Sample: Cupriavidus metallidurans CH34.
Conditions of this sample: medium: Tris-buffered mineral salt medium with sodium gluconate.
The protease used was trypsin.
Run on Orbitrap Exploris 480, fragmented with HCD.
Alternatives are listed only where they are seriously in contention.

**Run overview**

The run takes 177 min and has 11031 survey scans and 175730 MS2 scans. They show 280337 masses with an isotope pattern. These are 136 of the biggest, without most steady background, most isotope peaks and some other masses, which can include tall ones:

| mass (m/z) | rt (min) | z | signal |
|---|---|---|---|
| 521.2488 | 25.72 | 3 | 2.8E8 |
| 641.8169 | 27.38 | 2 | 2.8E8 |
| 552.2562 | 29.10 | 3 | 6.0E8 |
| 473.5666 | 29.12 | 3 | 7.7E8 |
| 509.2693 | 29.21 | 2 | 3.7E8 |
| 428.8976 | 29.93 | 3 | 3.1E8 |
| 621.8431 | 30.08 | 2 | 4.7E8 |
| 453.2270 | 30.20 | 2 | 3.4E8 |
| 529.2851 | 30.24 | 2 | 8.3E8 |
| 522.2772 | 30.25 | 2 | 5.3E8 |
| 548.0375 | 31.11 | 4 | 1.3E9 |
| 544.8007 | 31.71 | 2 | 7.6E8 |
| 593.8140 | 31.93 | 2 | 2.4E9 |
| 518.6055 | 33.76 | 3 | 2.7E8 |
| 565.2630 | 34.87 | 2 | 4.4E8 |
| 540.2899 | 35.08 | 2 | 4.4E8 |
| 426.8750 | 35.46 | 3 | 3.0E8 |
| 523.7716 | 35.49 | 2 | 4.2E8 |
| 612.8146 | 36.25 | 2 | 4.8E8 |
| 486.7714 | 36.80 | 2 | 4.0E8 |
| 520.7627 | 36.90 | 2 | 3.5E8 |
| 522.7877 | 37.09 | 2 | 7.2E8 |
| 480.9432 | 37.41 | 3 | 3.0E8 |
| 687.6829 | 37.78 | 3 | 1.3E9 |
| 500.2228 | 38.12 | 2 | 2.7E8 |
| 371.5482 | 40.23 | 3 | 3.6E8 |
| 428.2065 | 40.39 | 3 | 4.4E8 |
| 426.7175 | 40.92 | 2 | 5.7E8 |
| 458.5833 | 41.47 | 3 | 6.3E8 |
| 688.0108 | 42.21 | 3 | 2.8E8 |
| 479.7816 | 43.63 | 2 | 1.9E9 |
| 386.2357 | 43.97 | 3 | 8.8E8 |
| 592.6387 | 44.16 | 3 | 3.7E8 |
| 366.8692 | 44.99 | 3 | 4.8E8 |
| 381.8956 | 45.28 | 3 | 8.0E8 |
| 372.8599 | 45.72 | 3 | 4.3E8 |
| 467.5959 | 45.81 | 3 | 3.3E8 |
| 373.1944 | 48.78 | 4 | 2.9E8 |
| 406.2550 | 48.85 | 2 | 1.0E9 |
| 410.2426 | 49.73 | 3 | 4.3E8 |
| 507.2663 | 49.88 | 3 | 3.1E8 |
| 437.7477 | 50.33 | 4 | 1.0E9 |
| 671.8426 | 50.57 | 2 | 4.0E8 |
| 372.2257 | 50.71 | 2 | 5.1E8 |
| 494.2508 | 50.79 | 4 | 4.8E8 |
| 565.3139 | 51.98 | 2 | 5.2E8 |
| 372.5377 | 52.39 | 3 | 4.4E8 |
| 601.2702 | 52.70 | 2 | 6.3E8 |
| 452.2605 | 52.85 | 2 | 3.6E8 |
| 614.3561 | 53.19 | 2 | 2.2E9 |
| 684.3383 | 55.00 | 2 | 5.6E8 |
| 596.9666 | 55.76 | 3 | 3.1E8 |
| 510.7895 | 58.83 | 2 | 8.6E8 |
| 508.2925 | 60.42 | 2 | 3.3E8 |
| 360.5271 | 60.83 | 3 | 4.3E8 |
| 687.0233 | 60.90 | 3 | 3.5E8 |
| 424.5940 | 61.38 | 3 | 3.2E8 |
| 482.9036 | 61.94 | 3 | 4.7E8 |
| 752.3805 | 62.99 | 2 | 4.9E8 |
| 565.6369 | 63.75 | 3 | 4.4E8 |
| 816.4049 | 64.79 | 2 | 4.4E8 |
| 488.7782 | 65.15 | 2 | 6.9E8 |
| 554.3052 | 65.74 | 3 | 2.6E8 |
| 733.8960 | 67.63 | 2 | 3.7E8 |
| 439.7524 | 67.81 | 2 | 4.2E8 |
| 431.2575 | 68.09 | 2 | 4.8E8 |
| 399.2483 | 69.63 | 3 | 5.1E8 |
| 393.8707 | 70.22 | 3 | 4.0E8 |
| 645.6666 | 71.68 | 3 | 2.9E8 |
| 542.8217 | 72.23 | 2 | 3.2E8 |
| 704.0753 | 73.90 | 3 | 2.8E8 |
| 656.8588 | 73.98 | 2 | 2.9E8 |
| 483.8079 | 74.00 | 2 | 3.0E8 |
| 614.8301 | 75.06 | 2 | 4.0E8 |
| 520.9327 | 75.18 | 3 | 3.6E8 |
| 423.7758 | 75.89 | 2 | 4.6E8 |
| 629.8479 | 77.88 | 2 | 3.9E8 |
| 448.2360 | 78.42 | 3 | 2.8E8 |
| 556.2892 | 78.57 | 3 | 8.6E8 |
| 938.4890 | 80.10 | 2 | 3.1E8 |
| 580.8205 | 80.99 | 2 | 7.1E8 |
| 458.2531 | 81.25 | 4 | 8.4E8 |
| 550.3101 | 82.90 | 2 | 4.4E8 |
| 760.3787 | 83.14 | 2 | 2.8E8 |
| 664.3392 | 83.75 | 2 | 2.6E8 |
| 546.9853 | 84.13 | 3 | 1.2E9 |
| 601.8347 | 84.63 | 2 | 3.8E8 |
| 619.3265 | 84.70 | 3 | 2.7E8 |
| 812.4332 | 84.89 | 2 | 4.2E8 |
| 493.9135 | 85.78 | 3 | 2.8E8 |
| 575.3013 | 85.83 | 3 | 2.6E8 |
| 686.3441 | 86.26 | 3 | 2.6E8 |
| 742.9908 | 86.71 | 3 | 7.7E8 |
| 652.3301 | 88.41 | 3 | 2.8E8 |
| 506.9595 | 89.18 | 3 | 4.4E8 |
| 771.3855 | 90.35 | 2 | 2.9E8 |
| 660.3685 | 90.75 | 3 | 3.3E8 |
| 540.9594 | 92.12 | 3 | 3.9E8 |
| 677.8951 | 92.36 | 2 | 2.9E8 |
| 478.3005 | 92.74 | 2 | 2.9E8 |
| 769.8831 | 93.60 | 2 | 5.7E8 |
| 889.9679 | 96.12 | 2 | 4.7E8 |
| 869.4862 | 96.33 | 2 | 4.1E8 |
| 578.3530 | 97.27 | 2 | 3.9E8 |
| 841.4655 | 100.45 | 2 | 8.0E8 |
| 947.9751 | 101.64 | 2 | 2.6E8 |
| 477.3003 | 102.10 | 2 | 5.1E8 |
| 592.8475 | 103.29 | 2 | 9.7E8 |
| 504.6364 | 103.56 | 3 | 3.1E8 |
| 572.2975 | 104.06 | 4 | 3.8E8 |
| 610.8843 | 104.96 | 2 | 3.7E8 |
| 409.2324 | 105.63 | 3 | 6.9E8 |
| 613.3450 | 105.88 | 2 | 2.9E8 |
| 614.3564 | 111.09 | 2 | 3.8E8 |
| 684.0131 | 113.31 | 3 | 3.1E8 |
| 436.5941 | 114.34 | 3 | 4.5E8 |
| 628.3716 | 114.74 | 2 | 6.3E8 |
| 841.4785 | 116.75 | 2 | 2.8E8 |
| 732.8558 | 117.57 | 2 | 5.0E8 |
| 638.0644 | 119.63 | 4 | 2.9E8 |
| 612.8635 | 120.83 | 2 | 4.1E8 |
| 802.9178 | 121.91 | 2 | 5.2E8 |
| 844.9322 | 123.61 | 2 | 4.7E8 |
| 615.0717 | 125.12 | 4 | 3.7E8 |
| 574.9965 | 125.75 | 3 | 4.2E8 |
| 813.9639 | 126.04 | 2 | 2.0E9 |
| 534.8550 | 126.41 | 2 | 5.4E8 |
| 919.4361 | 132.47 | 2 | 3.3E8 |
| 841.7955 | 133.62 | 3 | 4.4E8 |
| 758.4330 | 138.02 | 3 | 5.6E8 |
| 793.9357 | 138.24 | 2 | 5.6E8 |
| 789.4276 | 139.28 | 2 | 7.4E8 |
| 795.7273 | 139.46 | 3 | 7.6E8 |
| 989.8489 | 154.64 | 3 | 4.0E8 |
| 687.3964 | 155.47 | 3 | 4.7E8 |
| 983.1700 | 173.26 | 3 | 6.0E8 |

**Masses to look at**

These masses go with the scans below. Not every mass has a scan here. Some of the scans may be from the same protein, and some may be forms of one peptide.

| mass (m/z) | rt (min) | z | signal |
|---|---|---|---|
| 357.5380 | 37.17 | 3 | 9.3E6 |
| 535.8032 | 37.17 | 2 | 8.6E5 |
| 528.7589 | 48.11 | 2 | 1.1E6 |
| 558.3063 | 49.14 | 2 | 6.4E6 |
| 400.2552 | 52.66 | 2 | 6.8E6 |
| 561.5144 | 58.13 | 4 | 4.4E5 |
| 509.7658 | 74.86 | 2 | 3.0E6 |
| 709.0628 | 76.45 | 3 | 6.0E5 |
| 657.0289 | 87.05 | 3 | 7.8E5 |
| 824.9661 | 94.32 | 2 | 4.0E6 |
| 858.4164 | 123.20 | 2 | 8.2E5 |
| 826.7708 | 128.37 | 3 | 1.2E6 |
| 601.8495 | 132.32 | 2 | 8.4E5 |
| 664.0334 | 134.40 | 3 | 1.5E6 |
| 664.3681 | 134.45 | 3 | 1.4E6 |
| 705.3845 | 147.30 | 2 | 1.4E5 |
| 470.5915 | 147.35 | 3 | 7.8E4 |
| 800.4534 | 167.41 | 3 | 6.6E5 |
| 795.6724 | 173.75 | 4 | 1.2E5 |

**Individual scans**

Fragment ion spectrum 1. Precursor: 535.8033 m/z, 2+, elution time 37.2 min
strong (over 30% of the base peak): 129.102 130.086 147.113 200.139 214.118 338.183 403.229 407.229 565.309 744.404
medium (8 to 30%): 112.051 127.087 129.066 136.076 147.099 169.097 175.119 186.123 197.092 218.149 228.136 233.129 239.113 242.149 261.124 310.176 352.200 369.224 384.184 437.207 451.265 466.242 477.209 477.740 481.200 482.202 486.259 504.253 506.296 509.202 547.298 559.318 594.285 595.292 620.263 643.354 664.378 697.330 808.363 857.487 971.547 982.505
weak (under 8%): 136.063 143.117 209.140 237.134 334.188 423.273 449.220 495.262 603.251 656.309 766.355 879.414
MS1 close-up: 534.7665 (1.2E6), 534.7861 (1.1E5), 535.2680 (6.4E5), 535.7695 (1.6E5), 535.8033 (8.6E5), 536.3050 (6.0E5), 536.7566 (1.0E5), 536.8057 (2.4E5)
Hits:
#1 VNITHVPYK, almost certain, 99%
Protein: Extra-cytoplasmic Solute Receptor (bug, Q1LHA0)
Annotation:
129.102	y1-H2O
130.086	y1-NH3
136.076	Imm-Y
147.113	y1
186.123	a2
197.092	b2-NH3
200.139	int(NI-CO)
209.140	int(HV-CO)
214.118	b2
228.136	int(NI)
233.129	int(PY-CO)
237.134	int(HV)
239.113	int(TH)
261.124	int(PY)
310.176	y2
334.188	int(HVP)
338.183	int(THV)
352.200	int(ITH)
407.229	y3
451.265	int(ITHV)
466.242	int(NITH)
506.296	y4
547.298	b5-H2O
565.309	b5
643.354	y5
664.378	b6
744.404	y6
857.487	y7

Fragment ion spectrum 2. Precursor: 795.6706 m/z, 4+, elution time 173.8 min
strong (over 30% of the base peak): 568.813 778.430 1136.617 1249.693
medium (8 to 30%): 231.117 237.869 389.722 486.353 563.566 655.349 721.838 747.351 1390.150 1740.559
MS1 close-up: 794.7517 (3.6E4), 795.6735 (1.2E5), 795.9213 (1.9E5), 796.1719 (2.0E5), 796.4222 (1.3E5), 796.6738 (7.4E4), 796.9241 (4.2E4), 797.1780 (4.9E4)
Hits:
#1 GASAMSTDLLGGQIDLAVMVLSSALPHIQAGR, about even, 60%
Protein: Extra-cytoplasmic Solute Receptor (bug, Q1LHA0), if the peptide is right
Annotation:
231.117	int(VM)
389.722	y7 2+
568.813	y11 2+
778.430	y7
1136.617	y11
1249.693	y12

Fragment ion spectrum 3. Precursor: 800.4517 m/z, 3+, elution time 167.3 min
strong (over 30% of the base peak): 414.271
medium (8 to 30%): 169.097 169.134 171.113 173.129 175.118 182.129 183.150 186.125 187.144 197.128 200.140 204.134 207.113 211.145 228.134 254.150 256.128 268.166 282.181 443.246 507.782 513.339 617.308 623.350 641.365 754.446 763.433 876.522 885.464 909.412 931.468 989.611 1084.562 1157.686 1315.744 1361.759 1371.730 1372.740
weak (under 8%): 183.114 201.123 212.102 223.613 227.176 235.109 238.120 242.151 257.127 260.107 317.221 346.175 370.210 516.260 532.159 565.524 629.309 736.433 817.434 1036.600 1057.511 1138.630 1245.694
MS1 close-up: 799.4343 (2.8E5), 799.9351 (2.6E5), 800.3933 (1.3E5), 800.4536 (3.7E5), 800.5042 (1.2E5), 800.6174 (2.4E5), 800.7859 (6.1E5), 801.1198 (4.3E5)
Hits:
#1 VATIQQIMQAASPALLSYVPLGK, almost certain, 99%
Protein: DUF2252 domain-containing protein (Rmet_3960, Q1LG98)
Annotation:
169.097	int(PA)
169.134	int(VP-CO)
171.113	b2
173.129	int(LS-CO)
183.114	int(LS-H2O)
183.150	int(PL-CO)
186.125	y2-H2O
197.128	int(VP)
201.123	int(LS)
204.134	y2
211.145	int(PL)
227.176	int(LL)
238.120	int(ASP-H2O)
242.151	int(IQ)
254.150	b3-H2O
256.128	int(ASP)
257.127	int(QQ)
260.107	int(MQ)
268.166	int(PLG)
282.181	int(PAL)
317.221	y3
370.210	int(IQQ)
414.271	y4
513.339	y5
623.350	b6-H2O
641.365	b6
736.433	b7-H2O
754.446	b7
763.433	y7
876.522	y8
989.611	y9
1084.562	b10
1157.686	y11
1315.744	y13

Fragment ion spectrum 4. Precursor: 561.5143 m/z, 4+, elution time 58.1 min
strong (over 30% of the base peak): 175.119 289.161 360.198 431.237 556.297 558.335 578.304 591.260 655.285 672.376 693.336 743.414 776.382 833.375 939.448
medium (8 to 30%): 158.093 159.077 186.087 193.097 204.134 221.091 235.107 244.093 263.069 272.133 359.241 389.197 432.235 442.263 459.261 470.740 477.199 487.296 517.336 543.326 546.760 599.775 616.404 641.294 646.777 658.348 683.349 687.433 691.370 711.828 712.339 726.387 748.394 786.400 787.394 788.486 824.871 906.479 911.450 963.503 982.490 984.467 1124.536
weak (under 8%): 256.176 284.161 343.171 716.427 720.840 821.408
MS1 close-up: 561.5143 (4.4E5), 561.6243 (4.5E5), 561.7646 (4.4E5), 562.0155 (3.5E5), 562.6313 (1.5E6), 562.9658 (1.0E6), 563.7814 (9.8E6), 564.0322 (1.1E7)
Hits:
#1 GC(cam)GHQAADRVEQLQDFAAGGR, almost certain, 99%
Protein: DUF2252 domain-containing protein (Rmet_3960, Q1LG98)
Annotation:
158.093	y1-NH3
175.119	y1
186.087	int(AGG)
272.133	y3-NH3
289.161	y3
343.171	y4-NH3
360.198	y4
431.237	y5
477.199	b9 2+
578.304	y6
591.260	b11 2+
646.777	b12-NH3 2+
655.285	b12 2+
693.336	y7
711.828	b13 2+
824.871	b15-NH3 2+
833.375	b15 2+
Probable co-eluting peptide: RVWNYGYANAQAIR, 3+, precursor 561.29. Ions: b2 256.176, y3 359.241, y4 487.296, b4 556.297, y5 558.335, y6 672.376, y7 743.414, b6 776.382, y8 906.479, b7 939.448, y9 963.503

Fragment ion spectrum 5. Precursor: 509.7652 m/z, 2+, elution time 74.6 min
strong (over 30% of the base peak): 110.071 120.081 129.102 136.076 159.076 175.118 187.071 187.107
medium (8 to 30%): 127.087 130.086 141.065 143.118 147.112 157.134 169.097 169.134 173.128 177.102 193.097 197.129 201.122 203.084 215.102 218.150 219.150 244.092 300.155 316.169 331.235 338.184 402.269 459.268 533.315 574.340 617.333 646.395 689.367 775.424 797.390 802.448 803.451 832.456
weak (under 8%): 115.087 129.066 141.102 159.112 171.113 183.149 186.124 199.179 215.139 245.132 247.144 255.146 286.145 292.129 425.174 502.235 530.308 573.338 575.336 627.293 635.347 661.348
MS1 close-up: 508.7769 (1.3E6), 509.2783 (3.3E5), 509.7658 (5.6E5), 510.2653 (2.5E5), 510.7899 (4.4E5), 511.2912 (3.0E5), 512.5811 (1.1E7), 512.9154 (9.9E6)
Hits:
#1 DAGELMALAK, almost certain, 99%
Protein: Extra-cytoplasmic Solute Receptor (bug, Q1LHA0)
Annotation:
129.102	y1-H2O
130.086	y1-NH3
147.112	y1
159.076	a2
187.071	b2
201.122	y2-NH3
218.150	y2
244.092	b3
300.155	int(GEL)
316.169	int(LMA)
331.235	y3
402.269	y4
533.315	y5
646.395	y6
775.424	y7
832.456	y8

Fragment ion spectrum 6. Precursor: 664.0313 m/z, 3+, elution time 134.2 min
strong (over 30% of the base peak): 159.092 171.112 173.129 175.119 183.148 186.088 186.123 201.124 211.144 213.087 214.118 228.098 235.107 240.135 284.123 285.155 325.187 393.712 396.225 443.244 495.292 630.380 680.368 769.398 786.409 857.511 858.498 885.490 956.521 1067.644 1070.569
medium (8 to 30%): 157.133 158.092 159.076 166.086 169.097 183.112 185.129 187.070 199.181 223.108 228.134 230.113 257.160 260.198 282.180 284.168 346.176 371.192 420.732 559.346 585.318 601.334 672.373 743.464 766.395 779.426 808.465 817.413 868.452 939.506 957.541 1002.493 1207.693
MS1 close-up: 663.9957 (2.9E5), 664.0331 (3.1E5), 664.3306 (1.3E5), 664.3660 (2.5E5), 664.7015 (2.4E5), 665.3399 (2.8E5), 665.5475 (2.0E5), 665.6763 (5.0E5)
Hits:
#1 LSYASSGVGTPLNLAGELIK, highly likely, 90%
Protein: Extra-cytoplasmic Solute Receptor (bug, Q1LHA0)
Annotation:
173.129	a2
183.112	b2-H2O
201.124	b2
260.198	y2
346.176	b3-H2O
559.346	y5
630.380	y6
743.464	y7
857.511	y8
1002.493	b11-H2O
1067.644	y10
1207.693	y12-H2O

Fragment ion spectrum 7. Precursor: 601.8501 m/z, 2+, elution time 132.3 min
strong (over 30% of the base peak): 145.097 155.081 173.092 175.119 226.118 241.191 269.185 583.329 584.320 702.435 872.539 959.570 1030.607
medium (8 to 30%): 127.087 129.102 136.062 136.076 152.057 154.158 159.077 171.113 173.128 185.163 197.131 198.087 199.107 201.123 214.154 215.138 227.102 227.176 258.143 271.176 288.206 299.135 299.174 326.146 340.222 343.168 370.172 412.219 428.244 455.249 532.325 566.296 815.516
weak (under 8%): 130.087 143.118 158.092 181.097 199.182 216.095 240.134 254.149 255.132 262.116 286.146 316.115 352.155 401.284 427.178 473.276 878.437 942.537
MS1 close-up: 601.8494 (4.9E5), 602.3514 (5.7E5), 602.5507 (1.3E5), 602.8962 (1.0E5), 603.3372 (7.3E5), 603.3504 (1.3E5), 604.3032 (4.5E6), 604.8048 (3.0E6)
Hits:
#1 ATASGLVAMLLR, almost certain, 99%
Protein: DUF2252 domain-containing protein (Rmet_3960, Q1LG98)
Annotation:
143.118	int(GL-CO)
145.097	a2
155.081	b2-H2O
158.092	y1-NH3
159.077	int(AS)
171.113	int(GL)
173.092	b2
175.119	y1
199.182	int(LL-CO)
226.118	b3-H2O
227.176	int(LL)
240.134	int(SGL-H2O)
258.143	int(SGL)
271.176	y2-NH3
288.206	y2
370.172	b5-H2O
401.284	y3
532.325	y4
702.435	y6
815.516	y7
872.539	y8
942.537	y9-NH3
959.570	y9
1030.607	y10

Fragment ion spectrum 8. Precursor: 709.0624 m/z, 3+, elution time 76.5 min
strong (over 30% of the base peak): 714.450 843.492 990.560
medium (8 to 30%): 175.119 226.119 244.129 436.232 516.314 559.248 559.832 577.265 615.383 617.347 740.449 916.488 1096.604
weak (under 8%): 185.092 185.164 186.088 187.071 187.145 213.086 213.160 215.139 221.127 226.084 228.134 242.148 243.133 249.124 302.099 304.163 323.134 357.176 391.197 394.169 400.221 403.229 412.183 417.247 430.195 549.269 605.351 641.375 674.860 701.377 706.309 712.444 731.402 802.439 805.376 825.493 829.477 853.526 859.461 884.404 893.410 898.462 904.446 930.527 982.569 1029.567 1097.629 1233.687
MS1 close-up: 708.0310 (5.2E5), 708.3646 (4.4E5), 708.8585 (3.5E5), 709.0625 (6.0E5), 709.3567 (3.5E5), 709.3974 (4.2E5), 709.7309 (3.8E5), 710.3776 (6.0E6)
Hits:
#1 RLGQSVVIENLGGAGGTIGAQK, almost certain, 99%
Protein: Extra-cytoplasmic Solute Receptor (bug, Q1LHA0)
Annotation:
403.229	y4
516.314	y5
605.351	b11 2+
641.375	b6
712.444	a7
731.402	y8
740.449	b7
802.439	y9
853.526	b8
859.461	y10
916.488	y11
982.569	b9
1029.567	y12
1096.604	b10

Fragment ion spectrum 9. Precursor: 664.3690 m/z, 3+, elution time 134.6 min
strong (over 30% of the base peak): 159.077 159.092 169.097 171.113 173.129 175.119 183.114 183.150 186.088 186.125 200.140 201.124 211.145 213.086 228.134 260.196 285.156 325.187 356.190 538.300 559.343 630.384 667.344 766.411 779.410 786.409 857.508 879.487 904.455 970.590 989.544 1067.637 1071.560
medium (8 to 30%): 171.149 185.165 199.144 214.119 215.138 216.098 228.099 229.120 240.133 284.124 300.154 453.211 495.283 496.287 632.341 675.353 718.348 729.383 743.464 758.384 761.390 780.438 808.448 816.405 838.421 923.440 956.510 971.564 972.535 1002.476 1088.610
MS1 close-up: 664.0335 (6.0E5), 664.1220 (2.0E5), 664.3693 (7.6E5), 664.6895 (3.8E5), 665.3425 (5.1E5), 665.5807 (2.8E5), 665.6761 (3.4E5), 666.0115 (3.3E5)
Hits:
#1 LSYASSGVGTPLNLAGELIK via the M+1 peak, highly likely, 90%
Protein: Extra-cytoplasmic Solute Receptor (bug, Q1LHA0)
Annotation:
173.129	a2
183.114	b2-H2O
201.124	b2
214.119	int(GVG)
260.196	y2
300.154	int(GEL)
325.187	int(PLN)
356.190	int(NLAG)
559.343	y5
630.384	y6
743.464	y7
857.508	y8
923.440	b10
970.590	y9
1002.476	b11-H2O
1067.637	y10

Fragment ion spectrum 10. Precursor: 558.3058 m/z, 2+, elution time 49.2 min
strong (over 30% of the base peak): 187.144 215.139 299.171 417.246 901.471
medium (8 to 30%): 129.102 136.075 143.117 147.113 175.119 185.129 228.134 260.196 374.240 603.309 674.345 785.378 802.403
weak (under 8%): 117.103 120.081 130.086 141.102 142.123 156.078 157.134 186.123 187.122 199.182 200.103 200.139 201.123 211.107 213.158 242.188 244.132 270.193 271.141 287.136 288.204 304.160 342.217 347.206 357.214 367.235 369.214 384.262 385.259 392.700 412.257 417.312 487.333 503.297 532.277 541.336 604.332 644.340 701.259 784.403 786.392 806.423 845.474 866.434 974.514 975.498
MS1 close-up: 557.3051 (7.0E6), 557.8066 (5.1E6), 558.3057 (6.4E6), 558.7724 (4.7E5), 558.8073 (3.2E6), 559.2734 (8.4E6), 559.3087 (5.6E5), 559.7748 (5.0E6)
Hits:
#1 TIVQAADIRE, almost certain, 99%
Protein: Extra-cytoplasmic Solute Receptor (bug, Q1LHA0)
Annotation:
187.144	a2
200.103	int(QA)
200.139	int(VQ-CO)
213.158	int(IV)
215.139	b2
228.134	int(VQ)
270.193	int(IR)
271.141	int(QAA)
287.136	y2-NH3
299.171	int(VQA)
304.160	y2
392.700	y7-H2O 2+
412.257	int(IVQA)
417.246	y3
532.277	y4
603.309	y5
674.345	y6
785.378	y7-NH3
802.403	y7
901.471	y8

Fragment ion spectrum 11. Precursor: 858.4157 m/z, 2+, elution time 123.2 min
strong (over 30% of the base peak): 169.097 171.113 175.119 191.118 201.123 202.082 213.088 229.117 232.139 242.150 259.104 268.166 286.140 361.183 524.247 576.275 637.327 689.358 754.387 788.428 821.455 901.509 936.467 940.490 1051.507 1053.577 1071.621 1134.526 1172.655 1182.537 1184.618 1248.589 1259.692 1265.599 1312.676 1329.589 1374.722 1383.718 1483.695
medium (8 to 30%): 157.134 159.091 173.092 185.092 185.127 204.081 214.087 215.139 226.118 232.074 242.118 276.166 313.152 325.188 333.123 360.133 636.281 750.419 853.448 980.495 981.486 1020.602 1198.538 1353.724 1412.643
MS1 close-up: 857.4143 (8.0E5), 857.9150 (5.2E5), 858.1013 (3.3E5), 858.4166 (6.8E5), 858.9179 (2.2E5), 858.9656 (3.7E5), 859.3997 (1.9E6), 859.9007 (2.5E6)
Hits:
#1 TAC(cam)AQMLSVYTAMLR, almost certain, 99%
Protein: DUF2252 domain-containing protein (Rmet_3960, Q1LG98)
Annotation:
173.092	b2
175.119	y1
333.123	b3
754.387	y6
940.490	y8
1053.577	y9
1184.618	y10
1312.676	y11
1383.718	y12

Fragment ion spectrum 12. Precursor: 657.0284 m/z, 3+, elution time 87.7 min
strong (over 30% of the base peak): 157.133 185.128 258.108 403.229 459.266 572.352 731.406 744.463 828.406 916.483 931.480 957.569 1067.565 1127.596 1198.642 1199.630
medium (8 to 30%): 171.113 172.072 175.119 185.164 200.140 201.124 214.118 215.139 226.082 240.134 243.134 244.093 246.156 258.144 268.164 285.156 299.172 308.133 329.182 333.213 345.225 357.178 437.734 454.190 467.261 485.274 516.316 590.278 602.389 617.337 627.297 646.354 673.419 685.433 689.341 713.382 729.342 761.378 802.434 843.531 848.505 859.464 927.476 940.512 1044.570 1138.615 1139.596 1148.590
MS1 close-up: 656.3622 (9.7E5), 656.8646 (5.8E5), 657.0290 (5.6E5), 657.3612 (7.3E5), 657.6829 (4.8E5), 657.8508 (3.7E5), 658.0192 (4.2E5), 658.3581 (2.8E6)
Compared with scan 8, the neutral mass is about 156.10 Da lighter. The peaks in common include scan 8's y4, y5, y8, y9, y10 and y11. Shifted by that mass: scan 8's b6 to 485.274 (b5 here), b10 to 940.512 (b9 here).
Hits:
#1 LGQSVVIENLGGAGGTIGAQK, almost certain, 99%
Protein: Extra-cytoplasmic Solute Receptor (bug, Q1LHA0)
Annotation:
171.113	b2
258.144	y2-NH3
299.172	b3
329.182	y3-NH3
403.229	y4
467.261	b5-H2O
485.274	b5
516.316	y5
731.406	y8
802.434	y9
859.464	y10
916.483	y11
940.512	b9
Probable co-eluting peptide: GAEVNVAAGVLSVK, 2+, precursor 657.38. Ions: b3 258.108, y3 333.213, b4 357.178, y6 602.389, y8 744.463, y9 843.531, y10 957.569

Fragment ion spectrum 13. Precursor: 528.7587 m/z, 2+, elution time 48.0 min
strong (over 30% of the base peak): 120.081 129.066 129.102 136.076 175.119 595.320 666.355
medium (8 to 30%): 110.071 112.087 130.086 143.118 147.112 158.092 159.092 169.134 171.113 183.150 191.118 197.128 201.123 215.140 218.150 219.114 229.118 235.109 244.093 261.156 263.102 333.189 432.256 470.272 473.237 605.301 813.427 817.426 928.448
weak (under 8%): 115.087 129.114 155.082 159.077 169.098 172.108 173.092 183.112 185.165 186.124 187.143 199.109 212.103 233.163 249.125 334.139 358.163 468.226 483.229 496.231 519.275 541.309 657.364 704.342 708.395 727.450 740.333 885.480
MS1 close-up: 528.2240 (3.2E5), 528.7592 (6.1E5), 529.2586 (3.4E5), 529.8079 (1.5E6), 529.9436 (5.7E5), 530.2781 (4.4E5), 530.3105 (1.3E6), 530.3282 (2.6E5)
Hits:
#1 QFREDYAK, more likely than not, 65%
Protein: DUF2252 domain-containing protein (Rmet_3960, Q1LG98), if the peptide is right
Annotation:
112.087	Imm-R-NH3
120.081	Imm-F
129.102	y1-H2O
129.114	Imm-R
130.086	y1-NH3
136.076	Imm-Y
147.112	y1
201.123	y2-NH3
218.150	y2
496.231	y4
928.448	y7

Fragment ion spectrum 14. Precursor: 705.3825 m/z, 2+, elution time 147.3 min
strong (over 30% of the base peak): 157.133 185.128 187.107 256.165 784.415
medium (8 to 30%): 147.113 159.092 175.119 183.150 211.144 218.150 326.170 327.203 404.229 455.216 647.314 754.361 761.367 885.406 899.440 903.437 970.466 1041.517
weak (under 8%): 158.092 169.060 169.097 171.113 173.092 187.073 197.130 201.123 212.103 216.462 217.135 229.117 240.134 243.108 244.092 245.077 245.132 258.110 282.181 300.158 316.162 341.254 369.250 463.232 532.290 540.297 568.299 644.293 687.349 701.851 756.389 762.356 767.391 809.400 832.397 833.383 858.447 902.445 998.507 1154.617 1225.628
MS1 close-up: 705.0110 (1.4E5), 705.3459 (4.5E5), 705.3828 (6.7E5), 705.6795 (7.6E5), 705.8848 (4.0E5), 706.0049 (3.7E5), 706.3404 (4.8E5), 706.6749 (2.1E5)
Hits:
#1 LAAIAADPFAFFR, almost certain, 99%
Protein: DUF2252 domain-containing protein (Rmet_3960, Q1LG98)
Annotation:
157.133	a2
158.092	y1-NH3
175.119	y1
185.128	b2
187.073	int(AD)
256.165	b3
258.110	int(AAD)
327.203	int(AAIA)
341.254	a4
369.250	b4
463.232	int(PFAF)
540.297	y4
767.391	y6-NH3
784.415	y6
899.440	y7
970.466	y8
1041.517	y9
1225.628	y11

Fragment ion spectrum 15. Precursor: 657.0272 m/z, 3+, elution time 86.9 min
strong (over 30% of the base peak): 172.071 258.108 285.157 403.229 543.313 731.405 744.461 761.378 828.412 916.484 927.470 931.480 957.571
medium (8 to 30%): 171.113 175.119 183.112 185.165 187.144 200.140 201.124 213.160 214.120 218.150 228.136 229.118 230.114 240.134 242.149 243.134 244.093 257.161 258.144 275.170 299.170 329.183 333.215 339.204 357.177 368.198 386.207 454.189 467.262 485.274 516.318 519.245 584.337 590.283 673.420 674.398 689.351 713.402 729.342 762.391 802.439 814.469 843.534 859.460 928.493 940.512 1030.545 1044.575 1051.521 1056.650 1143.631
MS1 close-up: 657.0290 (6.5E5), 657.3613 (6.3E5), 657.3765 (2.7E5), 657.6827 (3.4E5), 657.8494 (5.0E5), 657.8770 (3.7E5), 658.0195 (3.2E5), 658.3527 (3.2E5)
The same precursor as scan 12. Recurring here: scan 12's b5, b9, y4, y5, y8, y9, y10 and y11.
Hits:
#1 LGQSVVIENLGGAGGTIGAQK, almost certain, 99%
Protein: Extra-cytoplasmic Solute Receptor (bug, Q1LHA0)
Annotation:
171.113	b2
228.136	int(LGG)
242.149	int(IGA)
257.161	y2-H2O
258.144	y2-NH3
275.170	y2
285.157	int(NLG)
299.170	b3
329.183	y3-NH3
368.198	b4-H2O
386.207	b4
403.229	y4
467.262	b5-H2O
485.274	b5
516.318	y5
584.337	b6
713.402	y8-H2O
731.405	y8
802.439	y9
859.460	y10
916.484	y11
928.493	y20 2+
940.512	b9
1143.631	y13
Probable co-eluting peptide: GAEVNVAAGVLSVK, 2+, precursor 657.38. Ions: b3 258.108, y3 333.215, b4 357.177, y7 673.420, y8 744.461, y9 843.534, y10 957.571

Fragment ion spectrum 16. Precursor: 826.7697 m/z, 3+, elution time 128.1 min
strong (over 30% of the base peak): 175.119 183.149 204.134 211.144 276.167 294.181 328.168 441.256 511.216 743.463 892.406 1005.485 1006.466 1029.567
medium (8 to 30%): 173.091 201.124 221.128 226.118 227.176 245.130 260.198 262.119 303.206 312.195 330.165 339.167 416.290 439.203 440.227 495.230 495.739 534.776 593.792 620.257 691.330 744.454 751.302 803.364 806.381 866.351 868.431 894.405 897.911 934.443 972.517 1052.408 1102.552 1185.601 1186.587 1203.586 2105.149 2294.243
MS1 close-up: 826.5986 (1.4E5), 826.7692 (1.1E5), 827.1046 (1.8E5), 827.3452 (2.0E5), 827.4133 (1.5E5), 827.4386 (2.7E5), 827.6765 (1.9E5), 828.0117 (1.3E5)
Hits:
#1 YDGEKDLAPITFVGTQPMVLVGK, highly likely, 90%
Protein: Extra-cytoplasmic Solute Receptor (bug, Q1LHA0)
Annotation:
204.134	y2
303.206	y3
328.168	int(PMV)
416.290	y4
441.256	int(PMVL)
495.230	b9 2+
593.792	b11-NH3 2+
743.463	y7
803.364	b7-H2O
868.431	b16 2+
892.406	b8
1029.567	y10
1102.552	b10
1185.601	b11-H2O
1203.586	b11

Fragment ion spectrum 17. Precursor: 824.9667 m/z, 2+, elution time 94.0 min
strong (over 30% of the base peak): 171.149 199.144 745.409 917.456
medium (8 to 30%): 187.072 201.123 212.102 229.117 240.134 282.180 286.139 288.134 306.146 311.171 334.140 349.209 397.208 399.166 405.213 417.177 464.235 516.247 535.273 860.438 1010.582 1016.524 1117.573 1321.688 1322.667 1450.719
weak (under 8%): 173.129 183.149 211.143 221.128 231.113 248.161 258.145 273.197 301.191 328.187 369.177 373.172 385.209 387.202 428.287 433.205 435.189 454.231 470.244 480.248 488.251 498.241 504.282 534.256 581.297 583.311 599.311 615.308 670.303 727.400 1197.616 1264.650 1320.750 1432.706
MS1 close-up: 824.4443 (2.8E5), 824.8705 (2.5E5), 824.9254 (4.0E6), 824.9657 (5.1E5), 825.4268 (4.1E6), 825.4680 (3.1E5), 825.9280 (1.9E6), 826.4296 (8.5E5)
Hits:
#1 ASVAPNVPALAETPALK, highly likely, 90%
Protein: Extra-cytoplasmic Solute Receptor (bug, Q1LHA0)
Annotation:
240.134	b3-H2O
258.145	b3
311.171	b4-H2O
428.287	y4
1010.582	y10
1320.750	y13
Probable co-eluting peptide: VVEGFTVGDPLADTTK, 2+, precursor 824.92. Ions: b2 199.144, y2 248.161, b3 328.187, y3 349.209, b4 385.209, y4 464.235, y5 535.273, y7 745.409, y8 860.438, y9 917.456, y10 1016.524, y11 1117.573, y12 1264.650

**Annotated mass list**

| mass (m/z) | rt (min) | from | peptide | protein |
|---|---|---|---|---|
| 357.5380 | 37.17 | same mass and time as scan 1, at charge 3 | VNITHVPYK | bug |
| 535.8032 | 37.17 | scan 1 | VNITHVPYK | bug |
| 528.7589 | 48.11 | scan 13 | QFREDYAK (uncertain) | DUF2252 domain-containing protein (Q1LG98), if the peptide is right |
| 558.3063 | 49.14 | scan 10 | TIVQAADIRE | bug |
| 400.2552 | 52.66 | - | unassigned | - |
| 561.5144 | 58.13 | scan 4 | GC(cam)GHQAADRVEQLQDFAAGGR | DUF2252 domain-containing protein (Q1LG98) |
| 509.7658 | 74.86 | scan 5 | DAGELMALAK | bug |
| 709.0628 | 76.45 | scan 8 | RLGQSVVIENLGGAGGTIGAQK | bug |
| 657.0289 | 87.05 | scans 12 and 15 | LGQSVVIENLGGAGGTIGAQK | bug |
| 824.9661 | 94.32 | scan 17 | ASVAPNVPALAETPALK | bug |
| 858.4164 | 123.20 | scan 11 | TAC(cam)AQMLSVYTAMLR | DUF2252 domain-containing protein (Q1LG98) |
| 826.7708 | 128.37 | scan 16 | YDGEKDLAPITFVGTQPMVLVGK | bug |
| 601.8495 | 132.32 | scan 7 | ATASGLVAMLLR | DUF2252 domain-containing protein (Q1LG98) |
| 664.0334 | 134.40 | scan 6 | LSYASSGVGTPLNLAGELIK | bug |
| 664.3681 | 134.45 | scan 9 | LSYASSGVGTPLNLAGELIK via the M+1 peak | bug |
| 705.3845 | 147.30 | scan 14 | LAAIAADPFAFFR | DUF2252 domain-containing protein (Q1LG98) |
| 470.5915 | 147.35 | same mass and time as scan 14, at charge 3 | LAAIAADPFAFFR | DUF2252 domain-containing protein (Q1LG98) |
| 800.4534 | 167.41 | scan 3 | VATIQQIMQAASPALLSYVPLGK | DUF2252 domain-containing protein (Q1LG98) |
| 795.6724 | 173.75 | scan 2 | GASAMSTDLLGGQIDLAVMVLSSALPHIQAGR (uncertain) | bug, if the peptide is right |

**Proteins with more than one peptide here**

- Scans 1, 5, 6, 8, 9, 10, 12, 15, 16 and 17: 8 peptides of Extra-cytoplasmic Solute Receptor (bug, Q1LHA0). These scans cover residues 90-111, 142-164, 171-180, 186-205, 210-218, 262-278 and 347-356 of its 356 residues. Scan 2 may belong here too.
- Scans 3, 4, 7, 11 and 14: 5 peptides of DUF2252 domain-containing protein (Rmet_3960, Q1LG98). These scans cover residues 24-36, 121-135, 145-156, 278-300 and 344-364 of its 399 residues. Scan 13 may belong here too.